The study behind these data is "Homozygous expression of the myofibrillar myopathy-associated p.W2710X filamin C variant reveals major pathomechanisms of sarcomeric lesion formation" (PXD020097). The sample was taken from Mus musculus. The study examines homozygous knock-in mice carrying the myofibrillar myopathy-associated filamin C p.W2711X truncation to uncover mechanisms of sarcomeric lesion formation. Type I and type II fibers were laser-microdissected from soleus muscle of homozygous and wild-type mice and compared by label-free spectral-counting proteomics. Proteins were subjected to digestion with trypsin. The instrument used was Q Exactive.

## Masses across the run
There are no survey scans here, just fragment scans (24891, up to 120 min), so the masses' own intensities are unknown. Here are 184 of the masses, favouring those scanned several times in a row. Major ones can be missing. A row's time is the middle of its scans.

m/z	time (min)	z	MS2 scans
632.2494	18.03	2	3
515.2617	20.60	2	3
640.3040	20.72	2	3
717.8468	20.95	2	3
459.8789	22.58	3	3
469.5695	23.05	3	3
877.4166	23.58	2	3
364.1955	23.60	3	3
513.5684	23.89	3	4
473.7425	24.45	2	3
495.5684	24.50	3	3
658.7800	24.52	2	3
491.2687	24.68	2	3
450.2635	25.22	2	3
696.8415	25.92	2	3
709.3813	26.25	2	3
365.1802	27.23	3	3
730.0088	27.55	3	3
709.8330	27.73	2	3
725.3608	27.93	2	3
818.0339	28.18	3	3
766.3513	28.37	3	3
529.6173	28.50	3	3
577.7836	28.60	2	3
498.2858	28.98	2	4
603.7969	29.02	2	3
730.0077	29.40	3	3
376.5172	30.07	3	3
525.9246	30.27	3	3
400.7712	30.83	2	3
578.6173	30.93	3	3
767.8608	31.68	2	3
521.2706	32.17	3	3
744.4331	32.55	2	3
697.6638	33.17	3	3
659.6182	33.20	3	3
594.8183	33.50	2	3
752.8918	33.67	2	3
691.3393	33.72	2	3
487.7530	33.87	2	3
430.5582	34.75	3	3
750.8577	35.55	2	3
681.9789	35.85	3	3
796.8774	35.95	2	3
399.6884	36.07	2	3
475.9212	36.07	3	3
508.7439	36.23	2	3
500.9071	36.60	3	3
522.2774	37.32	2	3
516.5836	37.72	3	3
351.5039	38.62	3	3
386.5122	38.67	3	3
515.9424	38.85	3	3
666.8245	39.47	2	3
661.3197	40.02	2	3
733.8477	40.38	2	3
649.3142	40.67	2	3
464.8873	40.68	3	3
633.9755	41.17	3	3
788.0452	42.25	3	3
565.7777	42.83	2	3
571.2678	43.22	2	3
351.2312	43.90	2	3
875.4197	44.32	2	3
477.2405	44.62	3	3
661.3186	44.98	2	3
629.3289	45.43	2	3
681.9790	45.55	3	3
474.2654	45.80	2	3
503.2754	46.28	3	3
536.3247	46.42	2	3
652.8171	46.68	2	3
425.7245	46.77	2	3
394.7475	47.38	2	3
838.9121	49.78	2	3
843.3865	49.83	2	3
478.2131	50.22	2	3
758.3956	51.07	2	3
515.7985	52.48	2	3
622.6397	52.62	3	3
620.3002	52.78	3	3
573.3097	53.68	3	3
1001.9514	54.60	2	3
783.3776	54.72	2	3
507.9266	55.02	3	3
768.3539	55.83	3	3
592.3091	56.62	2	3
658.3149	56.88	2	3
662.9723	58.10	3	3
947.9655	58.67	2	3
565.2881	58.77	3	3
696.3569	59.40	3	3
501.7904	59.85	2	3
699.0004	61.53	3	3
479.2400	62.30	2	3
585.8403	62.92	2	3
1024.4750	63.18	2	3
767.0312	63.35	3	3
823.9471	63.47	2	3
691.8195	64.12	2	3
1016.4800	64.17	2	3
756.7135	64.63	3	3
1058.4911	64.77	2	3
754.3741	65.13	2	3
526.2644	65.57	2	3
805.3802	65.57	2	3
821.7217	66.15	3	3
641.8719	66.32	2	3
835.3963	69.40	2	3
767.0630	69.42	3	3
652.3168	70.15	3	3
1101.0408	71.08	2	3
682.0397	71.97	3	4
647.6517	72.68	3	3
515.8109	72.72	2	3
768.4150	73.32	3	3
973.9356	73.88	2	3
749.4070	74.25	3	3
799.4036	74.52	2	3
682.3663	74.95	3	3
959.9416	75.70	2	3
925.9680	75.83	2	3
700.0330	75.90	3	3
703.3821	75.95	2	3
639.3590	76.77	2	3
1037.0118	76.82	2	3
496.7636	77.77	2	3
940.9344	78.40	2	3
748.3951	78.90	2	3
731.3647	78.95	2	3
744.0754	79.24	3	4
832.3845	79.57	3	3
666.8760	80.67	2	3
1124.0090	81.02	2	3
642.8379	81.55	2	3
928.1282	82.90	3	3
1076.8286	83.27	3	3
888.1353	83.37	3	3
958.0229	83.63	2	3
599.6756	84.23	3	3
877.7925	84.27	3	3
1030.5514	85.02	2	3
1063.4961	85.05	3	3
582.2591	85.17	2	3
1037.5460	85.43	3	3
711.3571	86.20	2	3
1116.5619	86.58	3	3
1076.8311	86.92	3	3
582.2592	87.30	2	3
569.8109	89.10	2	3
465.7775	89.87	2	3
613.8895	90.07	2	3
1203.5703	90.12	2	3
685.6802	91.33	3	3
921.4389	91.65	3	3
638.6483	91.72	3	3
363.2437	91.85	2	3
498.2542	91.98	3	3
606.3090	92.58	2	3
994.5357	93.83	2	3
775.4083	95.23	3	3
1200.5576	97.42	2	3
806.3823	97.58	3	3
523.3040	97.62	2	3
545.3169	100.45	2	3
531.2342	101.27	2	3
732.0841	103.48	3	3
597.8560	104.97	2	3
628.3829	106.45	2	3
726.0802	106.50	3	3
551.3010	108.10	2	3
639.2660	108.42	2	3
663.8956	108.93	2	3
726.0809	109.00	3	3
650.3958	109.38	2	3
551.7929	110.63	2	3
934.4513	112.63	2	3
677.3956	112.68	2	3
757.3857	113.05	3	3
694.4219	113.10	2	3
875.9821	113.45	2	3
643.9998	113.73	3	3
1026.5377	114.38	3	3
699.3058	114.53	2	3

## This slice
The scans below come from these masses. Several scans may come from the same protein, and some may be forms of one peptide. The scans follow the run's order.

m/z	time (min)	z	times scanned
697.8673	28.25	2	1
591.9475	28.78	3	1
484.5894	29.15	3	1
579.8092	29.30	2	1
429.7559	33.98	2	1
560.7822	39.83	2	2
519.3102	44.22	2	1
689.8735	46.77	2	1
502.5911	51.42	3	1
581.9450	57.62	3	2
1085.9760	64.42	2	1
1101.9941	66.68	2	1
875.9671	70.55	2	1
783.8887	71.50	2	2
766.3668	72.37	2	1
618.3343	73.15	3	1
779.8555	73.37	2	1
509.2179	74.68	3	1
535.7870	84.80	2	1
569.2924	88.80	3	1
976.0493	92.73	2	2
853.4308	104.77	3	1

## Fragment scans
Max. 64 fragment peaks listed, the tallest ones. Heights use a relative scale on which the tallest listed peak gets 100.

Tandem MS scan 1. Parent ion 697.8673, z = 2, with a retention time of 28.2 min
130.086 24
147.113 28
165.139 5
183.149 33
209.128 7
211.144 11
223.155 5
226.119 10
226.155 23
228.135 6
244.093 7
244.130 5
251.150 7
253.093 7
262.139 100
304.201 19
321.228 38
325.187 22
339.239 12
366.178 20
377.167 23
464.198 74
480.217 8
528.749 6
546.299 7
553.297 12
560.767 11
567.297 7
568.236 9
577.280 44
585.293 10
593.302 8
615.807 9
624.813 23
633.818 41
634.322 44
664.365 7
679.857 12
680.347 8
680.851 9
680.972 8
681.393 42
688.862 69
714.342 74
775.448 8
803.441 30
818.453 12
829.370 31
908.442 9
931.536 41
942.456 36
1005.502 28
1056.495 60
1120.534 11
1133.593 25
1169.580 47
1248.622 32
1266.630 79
Sequences that fit:
#1 KPLNIDHLSDDK - confident
Peak identities: 262.139 is y2, 1266.630 is y11, 714.342 is y6, 464.198 is y4, 688.862 is prec-H2O²⁺, 1056.495 is y9, 1169.580 is y10, 577.280 is y5, 634.322 is y11²⁺ isotope, 681.393 is b6, 931.536 is b8, 633.818 is y11²⁺, 321.228 is b3-H2O, 942.456 is y8, 183.149 is internal PL-CO, 1248.622 is b11, 829.370 is y7, 147.113 is y1, 1133.593 is b10, 130.086 is y1-NH3, 377.167 is y3, 624.813 is b11²⁺, 226.155 is b2, 325.187 is internal PLN, 366.178 is internal IDH, 553.297 is internal PLNID, 818.453 is b7, 339.239 is b3, 211.144 is internal PL, 585.293 is y10²⁺, 615.807 is b11-H2O²⁺, 480.217 is internal NIDH, 251.150 is internal HL, 567.297 is b10²⁺, 664.365 is b6-NH3, 253.093 is internal DH, 209.128 is b2-NH3, 528.749 is y9²⁺, 228.135 is internal LN, 244.130 is y2-H2O, 223.155 is internal HL-CO

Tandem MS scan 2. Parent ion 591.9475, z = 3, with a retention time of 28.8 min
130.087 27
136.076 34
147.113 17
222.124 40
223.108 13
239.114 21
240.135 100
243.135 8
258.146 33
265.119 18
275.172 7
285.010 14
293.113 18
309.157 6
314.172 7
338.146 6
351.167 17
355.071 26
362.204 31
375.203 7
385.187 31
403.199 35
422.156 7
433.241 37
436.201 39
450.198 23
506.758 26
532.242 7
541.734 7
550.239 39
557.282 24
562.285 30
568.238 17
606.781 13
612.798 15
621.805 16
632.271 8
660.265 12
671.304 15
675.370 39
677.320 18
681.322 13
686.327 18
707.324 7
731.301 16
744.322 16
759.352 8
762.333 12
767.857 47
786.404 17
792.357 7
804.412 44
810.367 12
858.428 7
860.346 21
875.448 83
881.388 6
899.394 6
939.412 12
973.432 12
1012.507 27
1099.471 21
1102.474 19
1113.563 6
Sequences that fit:
#1 [Gln->pyro-Glu]-QKYEETHAELEASQK - confident
Peak identities: 240.135 is b2, 875.448 is y8, 767.857 is y13²⁺, 804.412 is y7, 222.124 is b2-H2O, 550.239 is b9²⁺, 675.370 is y6, 433.241 is y4, 403.199 is b3, 136.076 is imm Y, 258.146 is y2-NH3, 362.204 is y3, 385.187 is b3-H2O, 562.285 is y5, 1012.507 is y9, 130.087 is y1-NH3, 506.758 is y9²⁺, 557.282 is y10²⁺, 450.198 is b7²⁺, 1099.471 is b9, 239.114 is internal TH, 293.113 is internal YE, 686.327 is y12²⁺, 677.320 is y12-H2O²⁺, 265.119 is internal YE-CO, 147.113 is y1, 786.404 is y7-H2O, 744.322 is b6-H2O, 621.805 is y11²⁺, 612.798 is y11-H2O²⁺, 671.304 is b11²⁺, 223.108 is b2-NH3, 606.781 is b10²⁺, 762.333 is b6, 243.135 is internal EL, 375.203 is a3, 314.172 is internal AEL, 275.172 is y2, 858.428 is y8-NH3, 422.156 is internal YEE, 532.242 is b4, 1113.563 is y10, 881.388 is b7-H2O, 338.146 is internal HAE, 899.394 is b7

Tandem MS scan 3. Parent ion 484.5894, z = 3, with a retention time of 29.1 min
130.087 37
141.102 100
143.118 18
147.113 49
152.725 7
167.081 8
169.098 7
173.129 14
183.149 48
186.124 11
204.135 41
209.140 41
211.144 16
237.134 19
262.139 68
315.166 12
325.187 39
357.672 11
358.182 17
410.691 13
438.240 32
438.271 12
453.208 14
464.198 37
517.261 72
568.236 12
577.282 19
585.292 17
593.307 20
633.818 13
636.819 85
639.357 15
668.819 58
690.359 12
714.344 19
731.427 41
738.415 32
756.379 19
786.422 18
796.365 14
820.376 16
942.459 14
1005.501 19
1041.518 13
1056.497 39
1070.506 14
Compared with scan 1, this peptide measures about 57.03 Da heavier. The peaks in common include that scan's y2, y4, y5, y6, y8, y9, y10²⁺ and y11²⁺. Moved by the same mass: that scan's b6 to 738.415.
Sequences that fit:
#1 [Carbamidomethyl]-KPLNIDHLSDDK - probable
#2 K[Carbamidomethyl]PLNIDHLSDDK - unlikely
Localization is not certain.
Peak identities, taking the likeliest candidate: 262.139 is y2, 147.113 is y1, 325.187 is internal PLN, 1056.497 is y9, 130.087 is y1-NH3, 464.198 is y4, 438.240 is b7²⁺, 738.415 is b6, 714.344 is y6, 577.282 is y5, 585.292 is y10²⁺, 942.459 is y8, 453.208 is internal DHLS, 633.818 is y11²⁺, 690.359 is internal PLNIDH, 438.271 is internal PLNI, 186.124 is b1, 357.672 is y6²⁺

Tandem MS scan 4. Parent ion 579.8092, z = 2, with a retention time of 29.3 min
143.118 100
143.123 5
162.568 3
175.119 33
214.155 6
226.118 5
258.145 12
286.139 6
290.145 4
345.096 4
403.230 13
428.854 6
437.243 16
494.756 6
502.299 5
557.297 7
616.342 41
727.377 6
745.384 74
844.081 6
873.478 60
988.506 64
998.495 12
Sequences that fit:
#1 IGDKPSSIADR - confident
Peak identities: 143.118 is a2, 745.384 is y7, 988.506 is y9, 873.478 is y8, 175.119 is y1, 437.243 is y8²⁺, 258.145 is a3, 727.377 is y7-H2O, 286.139 is b3, 494.756 is y9²⁺, 290.145 is y2

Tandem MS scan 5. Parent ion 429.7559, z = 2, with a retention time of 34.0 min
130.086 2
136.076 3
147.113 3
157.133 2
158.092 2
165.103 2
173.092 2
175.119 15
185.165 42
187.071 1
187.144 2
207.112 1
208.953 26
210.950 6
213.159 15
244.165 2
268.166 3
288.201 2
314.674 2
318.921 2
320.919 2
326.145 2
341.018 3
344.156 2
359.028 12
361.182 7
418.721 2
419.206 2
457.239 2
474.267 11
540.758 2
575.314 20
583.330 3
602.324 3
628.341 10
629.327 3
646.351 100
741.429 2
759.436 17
Sequences that fit:
#1 VLATLGER - confident
Peak identities: 646.351 is y6, 185.165 is a2, 575.314 is y5, 759.436 is y7, 213.159 is b2, 175.119 is y1, 474.267 is y4, 628.341 is y6-H2O, 361.182 is y3, 629.327 is y6-NH3, 741.429 is y7-H2O, 457.239 is y4-NH3, 173.092 is internal AT, 158.092 is y1-NH3, 314.674 is y6-H2O²⁺, 344.156 is y3-NH3, 187.071 is internal GE

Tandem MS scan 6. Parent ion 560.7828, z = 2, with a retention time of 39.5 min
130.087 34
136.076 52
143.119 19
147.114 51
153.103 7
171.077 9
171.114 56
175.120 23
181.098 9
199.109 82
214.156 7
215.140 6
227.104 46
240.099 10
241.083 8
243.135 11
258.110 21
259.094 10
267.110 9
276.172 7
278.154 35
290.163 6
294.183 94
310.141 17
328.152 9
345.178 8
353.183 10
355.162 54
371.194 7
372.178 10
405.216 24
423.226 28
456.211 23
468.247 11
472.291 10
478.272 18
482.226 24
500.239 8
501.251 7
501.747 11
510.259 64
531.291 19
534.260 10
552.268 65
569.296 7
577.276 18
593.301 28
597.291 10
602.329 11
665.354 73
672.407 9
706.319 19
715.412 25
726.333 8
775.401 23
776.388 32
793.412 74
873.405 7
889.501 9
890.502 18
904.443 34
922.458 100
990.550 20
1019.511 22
Sequences that fit:
#1 TPEQIEEFK - probable
Peak identities: 922.458 is y7, 294.183 is y2, 199.109 is b2, 793.412 is y6, 665.354 is y5, 552.268 is y4, 510.259 is y8²⁺, 171.114 is a2, 355.162 is internal PEQ, 147.114 is y1, 227.104 is internal PE, 130.087 is y1-NH3, 904.443 is y7-H2O, 776.388 is y6-NH3, 423.226 is y3, 405.216 is y3-H2O, 456.211 is b4, 775.401 is y6-H2O, 1019.511 is y8, 258.110 is internal EQ, 310.141 is b3-H2O, 501.747 is y8-NH3²⁺, 243.135 is internal IE, 468.247 is internal PEQI, 534.260 is y4-H2O, 259.094 is internal EE, 353.183 is internal EQI-H2O, 597.291 is internal PEQIE, 372.178 is internal IEE, 240.099 is internal EQ-H2O, 328.152 is b3, 181.098 is b2-H2O, 500.239 is internal EQIE, 726.333 is internal PEQIEE, 241.083 is internal EE-H2O, 276.172 is y2-H2O, 371.194 is internal EQI, 501.251 is y8-H2O²⁺, 569.296 is b5, 215.140 is internal IE-CO

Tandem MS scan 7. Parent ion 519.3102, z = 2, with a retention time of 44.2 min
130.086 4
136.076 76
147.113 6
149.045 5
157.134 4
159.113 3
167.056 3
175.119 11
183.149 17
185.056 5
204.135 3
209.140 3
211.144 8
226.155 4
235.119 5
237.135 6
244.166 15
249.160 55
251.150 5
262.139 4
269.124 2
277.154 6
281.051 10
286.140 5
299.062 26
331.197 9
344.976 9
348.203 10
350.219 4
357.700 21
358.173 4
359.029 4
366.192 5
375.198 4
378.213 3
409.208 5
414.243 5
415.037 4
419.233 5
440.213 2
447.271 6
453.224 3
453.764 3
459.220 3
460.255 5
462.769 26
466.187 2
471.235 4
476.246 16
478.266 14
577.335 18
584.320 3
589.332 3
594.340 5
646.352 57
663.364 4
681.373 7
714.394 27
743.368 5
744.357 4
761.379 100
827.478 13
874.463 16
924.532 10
Sequences that fit:
#1 IPLHVFSPK - confident
Peak identities: 714.394 is y6, 462.769 is y8²⁺, 357.700 is y6²⁺, 577.335 is y5, 183.149 is a2, 244.166 is y2, 478.266 is y4, 827.478 is y7, 924.532 is y8, 348.203 is internal PLH, 331.197 is y3, 211.144 is b2, 681.373 is internal PLHVFS, 147.113 is y1, 447.271 is internal PLHV, 414.243 is y7²⁺, 460.255 is y4-H2O, 594.340 is internal PLHVF, 471.235 is internal HVFS, 350.219 is internal LHV, 130.086 is y1-NH3, 226.155 is y2-H2O, 453.764 is y8-H2O²⁺
Looks chimeric with: YLDGLTAER [z=2] - 175.119 is y1, 277.154 is b2, 375.198 is y3, 476.246 is y4, 589.332 is y5, 646.352 is y6, 761.379 is y7, 874.463 is y8

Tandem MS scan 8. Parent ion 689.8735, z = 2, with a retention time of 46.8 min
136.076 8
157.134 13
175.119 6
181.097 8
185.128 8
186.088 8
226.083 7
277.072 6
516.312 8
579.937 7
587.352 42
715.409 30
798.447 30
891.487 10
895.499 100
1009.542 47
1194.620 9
Sequences that fit:
#1 ALGQNPT[Dehydrated]QAEVLR - probable
Peak identities: 895.499 is y8, 1009.542 is y9, 587.352 is y5, 715.409 is y6, 798.447 is y7, 157.134 is a2, 1194.620 is y11, 186.088 is internal GQ, 185.128 is b2, 181.097 is internal PT[Dehydrated], 516.312 is y4, 175.119 is y1

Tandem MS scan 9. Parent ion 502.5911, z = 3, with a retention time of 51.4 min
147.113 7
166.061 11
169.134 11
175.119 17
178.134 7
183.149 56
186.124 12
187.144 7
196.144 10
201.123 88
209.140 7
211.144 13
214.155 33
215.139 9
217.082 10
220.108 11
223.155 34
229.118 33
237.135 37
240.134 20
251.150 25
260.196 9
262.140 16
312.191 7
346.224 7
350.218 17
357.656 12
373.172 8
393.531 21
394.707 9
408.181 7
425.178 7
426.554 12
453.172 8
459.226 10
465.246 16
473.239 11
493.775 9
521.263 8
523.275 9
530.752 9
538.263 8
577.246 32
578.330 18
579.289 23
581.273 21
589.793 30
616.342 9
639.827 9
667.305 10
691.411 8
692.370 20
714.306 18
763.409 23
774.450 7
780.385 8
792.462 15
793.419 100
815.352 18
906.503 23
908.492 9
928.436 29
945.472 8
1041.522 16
Sequences that fit: unknown

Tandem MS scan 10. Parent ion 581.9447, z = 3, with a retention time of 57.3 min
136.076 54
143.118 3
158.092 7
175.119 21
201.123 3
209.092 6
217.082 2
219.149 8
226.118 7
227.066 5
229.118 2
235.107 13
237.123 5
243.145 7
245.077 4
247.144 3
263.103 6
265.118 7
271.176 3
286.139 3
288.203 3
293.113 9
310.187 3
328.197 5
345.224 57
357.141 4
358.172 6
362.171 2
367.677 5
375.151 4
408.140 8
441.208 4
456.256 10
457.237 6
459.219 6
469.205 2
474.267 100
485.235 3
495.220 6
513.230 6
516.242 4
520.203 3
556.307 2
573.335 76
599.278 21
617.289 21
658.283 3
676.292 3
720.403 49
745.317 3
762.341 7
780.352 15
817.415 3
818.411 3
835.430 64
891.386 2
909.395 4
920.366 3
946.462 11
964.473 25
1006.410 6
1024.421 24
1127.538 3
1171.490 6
Sequences that fit:
#1 NKDTGTYEDFVEGLR - confident
Peak identities: 474.267 is y4, 573.335 is y5, 835.430 is y7, 345.224 is y3, 136.076 is imm Y, 720.403 is y6, 964.473 is y8, 1024.421 is b9, 617.289 is b6, 599.278 is b6-H2O, 175.119 is y1, 780.352 is b7, 235.107 is internal DF-CO, 946.462 is y8-H2O, 456.256 is y4-H2O, 293.113 is internal YE, 219.149 is internal FV-CO, 408.140 is internal YED, 158.092 is y1-NH3, 265.118 is internal TY, 243.145 is b2, 226.118 is b2-NH3, 762.341 is b7-H2O, 358.172 is b3, 1171.490 is b10, 263.103 is internal DF, 1006.410 is b9-H2O, 457.237 is y4-NH3, 459.219 is b4, 227.066 is internal ED-H2O, 328.197 is y3-NH3, 237.123 is internal TY-CO, 516.242 is b5, 375.151 is internal DTGT, 245.077 is internal ED, 909.395 is b8, 441.208 is b4-H2O, 286.139 is internal VEG, 1127.538 is y9, 271.176 is y2-NH3, 288.203 is y2, 201.123 is internal VE-CO, 818.411 is y7-NH3, 247.144 is internal FV, 817.415 is y7-H2O, 217.082 is internal DT, 229.118 is internal VE, 556.307 is y5-NH3, 362.171 is internal DFV, 891.386 is b8-H2O

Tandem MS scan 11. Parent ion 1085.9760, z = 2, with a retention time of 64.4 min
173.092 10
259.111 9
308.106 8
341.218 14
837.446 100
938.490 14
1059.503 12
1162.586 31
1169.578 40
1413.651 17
Sequences that fit:
#1 TAMFC[Carbamidomethyl]FDEGSSTPGPTSGPPK - probable
Peak identities: 837.446 is y9, 1169.578 is y13, 1413.651 is y15, 938.490 is y10, 341.218 is y3, 173.092 is b2, 308.106 is internal FC[Carbamidomethyl]

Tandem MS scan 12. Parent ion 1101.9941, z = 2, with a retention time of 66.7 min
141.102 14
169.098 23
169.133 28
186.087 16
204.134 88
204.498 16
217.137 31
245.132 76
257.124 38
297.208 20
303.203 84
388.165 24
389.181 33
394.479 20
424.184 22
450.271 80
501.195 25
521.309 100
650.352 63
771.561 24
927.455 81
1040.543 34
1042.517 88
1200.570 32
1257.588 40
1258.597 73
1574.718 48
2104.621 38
Sequences that fit: unidentified

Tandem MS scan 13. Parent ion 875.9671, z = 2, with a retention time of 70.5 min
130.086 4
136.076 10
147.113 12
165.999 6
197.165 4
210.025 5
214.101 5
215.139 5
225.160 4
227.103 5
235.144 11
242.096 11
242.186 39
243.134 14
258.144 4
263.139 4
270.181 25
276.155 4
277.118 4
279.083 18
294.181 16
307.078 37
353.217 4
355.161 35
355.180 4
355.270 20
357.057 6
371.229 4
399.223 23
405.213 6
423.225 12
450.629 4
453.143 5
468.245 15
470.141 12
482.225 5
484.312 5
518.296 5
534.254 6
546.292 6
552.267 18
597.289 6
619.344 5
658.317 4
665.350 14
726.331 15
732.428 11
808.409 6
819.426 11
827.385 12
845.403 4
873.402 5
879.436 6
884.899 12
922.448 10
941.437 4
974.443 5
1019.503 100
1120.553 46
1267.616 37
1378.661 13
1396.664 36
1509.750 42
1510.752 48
Compared with scan 6, this peptide measures about 630.37 Da heavier. The peaks in common include scan 6's y1, y2, y3, y4, y5, y7 and y8.
Sequences that fit:
#1 IKIEFTPEQIEEFK - confident
Peak identities: 1019.503 is y8, 1510.752 is y12 isotope, 1120.553 is y9, 1509.750 is y12, 242.186 is b2, 1267.616 is y10, 1396.664 is y11, 355.161 is internal PEQ, 355.270 is b3, 552.267 is y4, 294.181 is y2, 468.245 is internal PEQI, 726.331 is internal PEQIEE, 243.134 is internal IE, 665.350 is y5, 1378.661 is y11-H2O, 423.225 is y3, 147.113 is y1, 819.426 is y13²⁺, 732.428 is b6, 922.448 is y7, 534.254 is y4-H2O, 405.213 is y3-H2O, 597.289 is internal PEQIE, 518.296 is internal KIEF, 215.139 is internal IE-CO, 227.103 is internal PE, 484.312 is b4, 371.229 is internal KIE, 225.160 is b2-NH3, 130.086 is y1-NH3, 353.217 is internal KIE-H2O, 277.118 is internal EF

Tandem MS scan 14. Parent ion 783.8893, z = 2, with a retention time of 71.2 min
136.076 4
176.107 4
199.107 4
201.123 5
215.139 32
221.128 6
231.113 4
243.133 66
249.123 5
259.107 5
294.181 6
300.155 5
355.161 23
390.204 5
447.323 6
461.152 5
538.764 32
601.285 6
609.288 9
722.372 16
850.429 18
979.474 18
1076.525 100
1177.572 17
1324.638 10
Sequences that fit:
#1 IEFTPEQIE[Carbamidomethyl]EFK - unlikely
#2 IEFTPEQIEE[Carbamidomethyl]FK - unlikely
Localization is not certain.
Peak identities, taking the likeliest candidate: 1076.525 is y8, 243.133 is b2, 215.139 is a2, 538.764 is y8²⁺, 355.161 is internal PEQ, 979.474 is y7, 850.429 is y6, 1177.572 is y9, 722.372 is y5, 1324.638 is y10, 609.288 is y4, 221.128 is internal FT-CO, 294.181 is y2, 390.204 is b3, 300.155 is internal IE[Carbamidomethyl], 249.123 is internal FT, 231.113 is internal FT-H2O, 199.107 is internal TP

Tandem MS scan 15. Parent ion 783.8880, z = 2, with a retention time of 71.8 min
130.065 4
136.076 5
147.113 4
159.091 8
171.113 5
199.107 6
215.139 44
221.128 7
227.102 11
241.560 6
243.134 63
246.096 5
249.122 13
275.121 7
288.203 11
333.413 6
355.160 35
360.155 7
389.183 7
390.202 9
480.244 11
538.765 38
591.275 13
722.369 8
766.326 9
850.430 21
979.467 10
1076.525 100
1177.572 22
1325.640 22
Sequences that fit:
#1 IEFTPEQIEE[Carbamidomethyl]FK - likely
Peak identities: 1076.525 is y8, 243.134 is b2, 215.139 is a2, 538.765 is y8²⁺, 355.160 is internal PEQ, 1177.572 is y9, 850.430 is y6, 249.122 is internal FT, 591.275 is y4-H2O, 227.102 is internal PE, 480.244 is y3, 979.467 is y7, 390.202 is b3, 722.369 is y5, 221.128 is internal FT-CO, 199.107 is internal TP, 171.113 is internal TP-CO, 147.113 is y1

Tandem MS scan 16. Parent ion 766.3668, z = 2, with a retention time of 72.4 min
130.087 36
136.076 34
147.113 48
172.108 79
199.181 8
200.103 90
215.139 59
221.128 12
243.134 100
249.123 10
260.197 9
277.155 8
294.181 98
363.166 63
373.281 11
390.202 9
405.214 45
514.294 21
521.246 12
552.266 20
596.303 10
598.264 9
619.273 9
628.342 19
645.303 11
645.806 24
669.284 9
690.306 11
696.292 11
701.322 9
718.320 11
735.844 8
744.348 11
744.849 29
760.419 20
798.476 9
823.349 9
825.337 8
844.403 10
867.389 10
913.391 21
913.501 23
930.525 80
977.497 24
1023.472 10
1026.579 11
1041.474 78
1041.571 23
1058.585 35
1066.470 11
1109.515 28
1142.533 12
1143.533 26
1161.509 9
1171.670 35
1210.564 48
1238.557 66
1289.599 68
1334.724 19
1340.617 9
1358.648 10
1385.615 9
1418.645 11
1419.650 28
Against scan 13, this peptide measures about 219.20 Da lighter. Shared peaks include scan 13's y1, y2 and y4.
Sequences that fit:
#1 IEFTPEQIEEFK plus a sodium ion in place of a proton (+21.982 Da), site not determined - probable
Peak identities: 243.134 is b2, 294.181 is y2, 1289.599 is y10, 1238.557 is b10, 215.139 is a2, 147.113 is y1, 1210.564 is a10, 405.214 is y3-H2O, 130.087 is y1-NH3, 1109.515 is b9, 552.266 is y4, 221.128 is internal FT-CO, 1142.533 is y9, 521.246 is y8²⁺, 1418.645 is y11, 645.303 is y10²⁺, 249.123 is internal FT, 1023.472 is y8-H2O, 867.389 is b7, 390.202 is b3, 619.273 is internal PE[Cation:Na]QIE, 1385.615 is b11, 277.155 is y2-NH3

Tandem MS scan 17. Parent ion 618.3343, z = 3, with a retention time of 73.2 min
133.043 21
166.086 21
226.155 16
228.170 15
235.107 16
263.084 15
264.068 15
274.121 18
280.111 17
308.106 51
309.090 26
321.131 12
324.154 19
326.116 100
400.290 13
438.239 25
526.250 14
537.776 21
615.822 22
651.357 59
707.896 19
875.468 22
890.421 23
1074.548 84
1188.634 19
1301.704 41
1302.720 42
Sequences that fit:
#1 VKPKPPEPEDLAIIC[Carbamidomethyl]F - probable
Peak identities: 326.116 is y2, 651.357 is b12²⁺, 308.106 is y2-H2O, 1301.704 is b12, 133.043 is imm C(cam), 166.086 is y1, 707.896 is b13²⁺, 324.154 is internal PPE, 228.170 is b2, 526.250 is internal PEDLA

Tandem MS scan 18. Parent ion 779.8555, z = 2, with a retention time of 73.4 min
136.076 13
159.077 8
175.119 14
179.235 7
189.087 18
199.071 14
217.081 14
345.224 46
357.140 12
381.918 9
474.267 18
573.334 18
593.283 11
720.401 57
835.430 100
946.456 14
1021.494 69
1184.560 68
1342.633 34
Against scan 10, this peptide measures about 185.12 Da lighter. Shared peaks include that scan's y1, y3, y4, y5, y6 and y7.
Sequences that fit:
#1 DTGTYE[Carbamidomethyl]DFVEGLR - likely
Peak identities: 835.430 is y7, 1021.494 is y8, 1184.560 is y9, 720.401 is y6, 345.224 is y3, 1342.633 is y11, 474.267 is y4, 573.334 is y5, 189.087 is a2, 217.081 is b2, 175.119 is y1, 199.071 is b2-H2O, 136.076 is imm Y, 357.140 is b4-H2O, 159.077 is internal TG

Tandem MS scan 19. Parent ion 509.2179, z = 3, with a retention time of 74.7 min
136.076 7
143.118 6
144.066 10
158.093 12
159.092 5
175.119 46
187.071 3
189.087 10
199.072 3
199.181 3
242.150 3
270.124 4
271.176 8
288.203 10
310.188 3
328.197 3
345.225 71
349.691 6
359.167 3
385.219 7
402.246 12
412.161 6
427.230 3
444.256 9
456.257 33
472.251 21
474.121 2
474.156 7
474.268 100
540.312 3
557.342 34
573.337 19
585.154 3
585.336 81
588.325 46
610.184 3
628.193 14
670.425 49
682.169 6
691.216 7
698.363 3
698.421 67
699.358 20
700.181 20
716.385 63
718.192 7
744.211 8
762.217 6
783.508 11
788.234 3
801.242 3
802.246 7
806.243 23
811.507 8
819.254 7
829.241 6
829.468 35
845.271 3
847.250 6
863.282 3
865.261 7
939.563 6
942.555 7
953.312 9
Relative to scan 10, this peptide measures about 218.18 Da lighter. Shared peaks include scan 10's y1, y2, y3, y4 and y5. Shifted by that mass: scan 10's b8 to 691.216 (b6 here), b9 to 806.243 (b7 here), b10 to 953.312 (b8 here).
Sequences that fit:
#1 DTGTYEDFVEGLR and an aluminium ion in place of three protons (+23.958 Da), position not fixed by the fragments - probable
Peak identities: 474.268 is y4, 345.225 is y3, 175.119 is y1, 456.257 is y4-H2O, 806.243 is b7, 573.337 is y5, 158.093 is y1-NH3, 288.203 is y2, 189.087 is a2, 953.312 is b8, 271.176 is y2-NH3, 136.076 is imm Y, 691.216 is b6, 199.072 is b2-H2O, 328.197 is y3-NH3, 788.234 is b7-H2O

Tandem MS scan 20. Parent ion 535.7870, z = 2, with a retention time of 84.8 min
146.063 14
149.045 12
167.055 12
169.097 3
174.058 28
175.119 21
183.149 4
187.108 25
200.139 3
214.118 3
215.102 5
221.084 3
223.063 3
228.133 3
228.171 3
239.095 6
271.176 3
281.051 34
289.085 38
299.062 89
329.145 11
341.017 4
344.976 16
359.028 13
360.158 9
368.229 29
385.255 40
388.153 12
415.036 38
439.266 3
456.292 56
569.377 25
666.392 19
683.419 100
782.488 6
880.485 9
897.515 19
Sequences that fit:
#1 [Acetyl]-MDVNLAPLR - confident
Peak identities: 683.419 is y6, 456.292 is y4, 385.255 is y3, 289.085 is b2, 368.229 is y3-NH3, 174.058 is b1, 187.108 is internal DV-CO, 569.377 is y5, 175.119 is y1, 897.515 is y8, 666.392 is y6-NH3, 146.063 is a1, 388.153 is b3, 329.145 is internal DVN, 360.158 is a3, 880.485 is y8-NH3, 782.488 is y7, 215.102 is internal DV, 214.118 is internal VN, 439.266 is y4-NH3, 200.139 is internal NL-CO, 228.133 is internal NL, 271.176 is y2-NH3, 169.097 is internal AP

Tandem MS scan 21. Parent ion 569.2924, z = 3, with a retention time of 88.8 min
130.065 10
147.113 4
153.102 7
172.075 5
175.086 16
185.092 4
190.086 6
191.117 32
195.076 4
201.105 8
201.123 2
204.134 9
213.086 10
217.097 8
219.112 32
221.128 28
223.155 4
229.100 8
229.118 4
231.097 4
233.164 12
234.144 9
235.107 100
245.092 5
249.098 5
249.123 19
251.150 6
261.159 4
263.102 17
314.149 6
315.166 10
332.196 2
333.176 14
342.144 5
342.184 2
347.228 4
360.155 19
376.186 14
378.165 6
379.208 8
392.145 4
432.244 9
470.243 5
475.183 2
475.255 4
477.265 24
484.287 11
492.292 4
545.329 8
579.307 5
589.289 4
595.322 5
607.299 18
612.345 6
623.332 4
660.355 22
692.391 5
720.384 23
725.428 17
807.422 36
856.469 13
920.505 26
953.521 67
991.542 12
Sequences that fit:
#1 DFETFLPMLQHISK - confident
Peak identities: 235.107 is a2, 953.521 is y8, 477.265 is y8²⁺, 720.384 is internal PMLQHI, 360.155 is internal FET-H2O, 607.299 is internal PMLQH, 263.102 is b2, 725.428 is y6, 856.469 is y7, 484.287 is y4, 234.144 is y2, 379.208 is internal LQH, 612.345 is y5, 378.165 is internal FET, 470.243 is internal PMLQ, 595.322 is y5-NH3, 245.092 is b2-H2O, 147.113 is y1, 347.228 is y3, 492.292 is internal LQHI, 392.145 is b3, 342.184 is internal LPM, 475.183 is b4-H2O

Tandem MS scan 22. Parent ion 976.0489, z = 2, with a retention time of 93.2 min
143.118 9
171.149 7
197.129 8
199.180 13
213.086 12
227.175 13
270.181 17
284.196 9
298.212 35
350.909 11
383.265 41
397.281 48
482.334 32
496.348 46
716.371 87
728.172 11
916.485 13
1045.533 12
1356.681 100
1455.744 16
Sequences that fit:
#1 LIAVVVPDVESLPSWAQK - probable
Peak identities: 1356.681 is y12, 716.371 is y6, 397.281 is b4, 496.348 is b5, 383.265 is internal IAVV, 298.212 is b3, 270.181 is internal AVV, 1455.744 is y13, 199.180 is a2, 227.175 is b2, 916.485 is y8, 1045.533 is y9, 213.086 is internal PD, 284.196 is internal IAV, 197.129 is internal VP

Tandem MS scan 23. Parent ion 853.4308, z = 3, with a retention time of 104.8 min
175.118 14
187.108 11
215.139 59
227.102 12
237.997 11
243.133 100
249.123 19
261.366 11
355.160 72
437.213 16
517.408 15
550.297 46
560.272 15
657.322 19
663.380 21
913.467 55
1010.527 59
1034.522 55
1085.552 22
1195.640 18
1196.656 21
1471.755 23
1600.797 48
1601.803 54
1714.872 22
Sequences that fit:
#1 IEFTPEQIEEFK[Carbamidomethyl]EAFLLFDR - likely
Peak identities: 243.133 is b2, 355.160 is internal PEQ, 215.139 is a2, 1010.527 is y8, 1034.522 is y16²⁺, 1601.803 is y12 isotope, 1600.797 is y12, 550.297 is y4, 1471.755 is y11, 663.380 is y5, 249.123 is internal FT, 1195.640 is y9, 437.213 is y3, 175.118 is y1, 227.102 is internal PE

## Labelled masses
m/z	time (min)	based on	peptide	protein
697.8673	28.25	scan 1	KPLNIDHLSDDK	Tnnt3
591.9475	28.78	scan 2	[Gln->pyro-Glu]-QKYEETHAELEASQK	Myh2 (or a close relative)
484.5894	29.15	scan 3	[Carbamidomethyl]-KPLNIDHLSDDK (site uncertain)	Tnnt3
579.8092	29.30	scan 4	IGDKPSSIADR	Samm50
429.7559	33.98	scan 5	VLATLGER	Myl3
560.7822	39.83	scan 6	TPEQIEEFK	Myl3
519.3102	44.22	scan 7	IPLHVFSPK	Pdlim5 (or a close relative)
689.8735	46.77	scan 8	ALGQNPT[Dehydrated]QAEVLR	Myl3
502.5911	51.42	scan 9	unlabelled	-
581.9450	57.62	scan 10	NKDTGTYEDFVEGLR	Myl3
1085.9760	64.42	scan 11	TAMFC[Carbamidomethyl]FDEGSSTPGPTSGPPK	Synpo2l
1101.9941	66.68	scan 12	unlabelled	-
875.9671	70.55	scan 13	IKIEFTPEQIEEFK	Myl3
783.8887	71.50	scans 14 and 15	IEFTPEQIEE[Carbamidomethyl]FK (uncertain)	Myl3, if the peptide is right
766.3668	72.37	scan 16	IEFTPEQIEEFK and a sodium ion in place of a proton (+21.982 Da), position not fixed by the fragments	Myl3
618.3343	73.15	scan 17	VKPKPPEPEDLAIIC[Carbamidomethyl]F	Acsl1
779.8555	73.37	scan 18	DTGTYE[Carbamidomethyl]DFVEGLR (uncertain)	Myl3, if the peptide is right
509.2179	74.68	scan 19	DTGTYEDFVEGLR with an aluminium ion in place of three protons (+23.958 Da) (unlocalised)	Myl3
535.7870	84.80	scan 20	[Acetyl]-MDVNLAPLR	Arl6ip5
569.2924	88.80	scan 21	DFETFLPMLQHISK	Myl3
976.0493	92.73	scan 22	LIAVVVPDVESLPSWAQK	Acsl1
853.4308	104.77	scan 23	IEFTPEQIEEFK[Carbamidomethyl]EAFLLFDR (uncertain)	Myl3, if the peptide is right

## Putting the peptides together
- Scans 5, 6, 8, 10, 13, 16, 19 and 21: 8 peptides of Myosin light chain 3 (Myl3, P09542). These scans cover residues 51-64, 91-103, 119-147 and 165-172 of its 204 residues. Scans 14, 15, 18 and 23 may belong here too.
- Scans 17 and 22: 2 peptides of Long-chain-fatty-acid--CoA ligase 1 (Acsl1, P41216). These scans cover residues 261-276 and 598-615 of its 699 residues.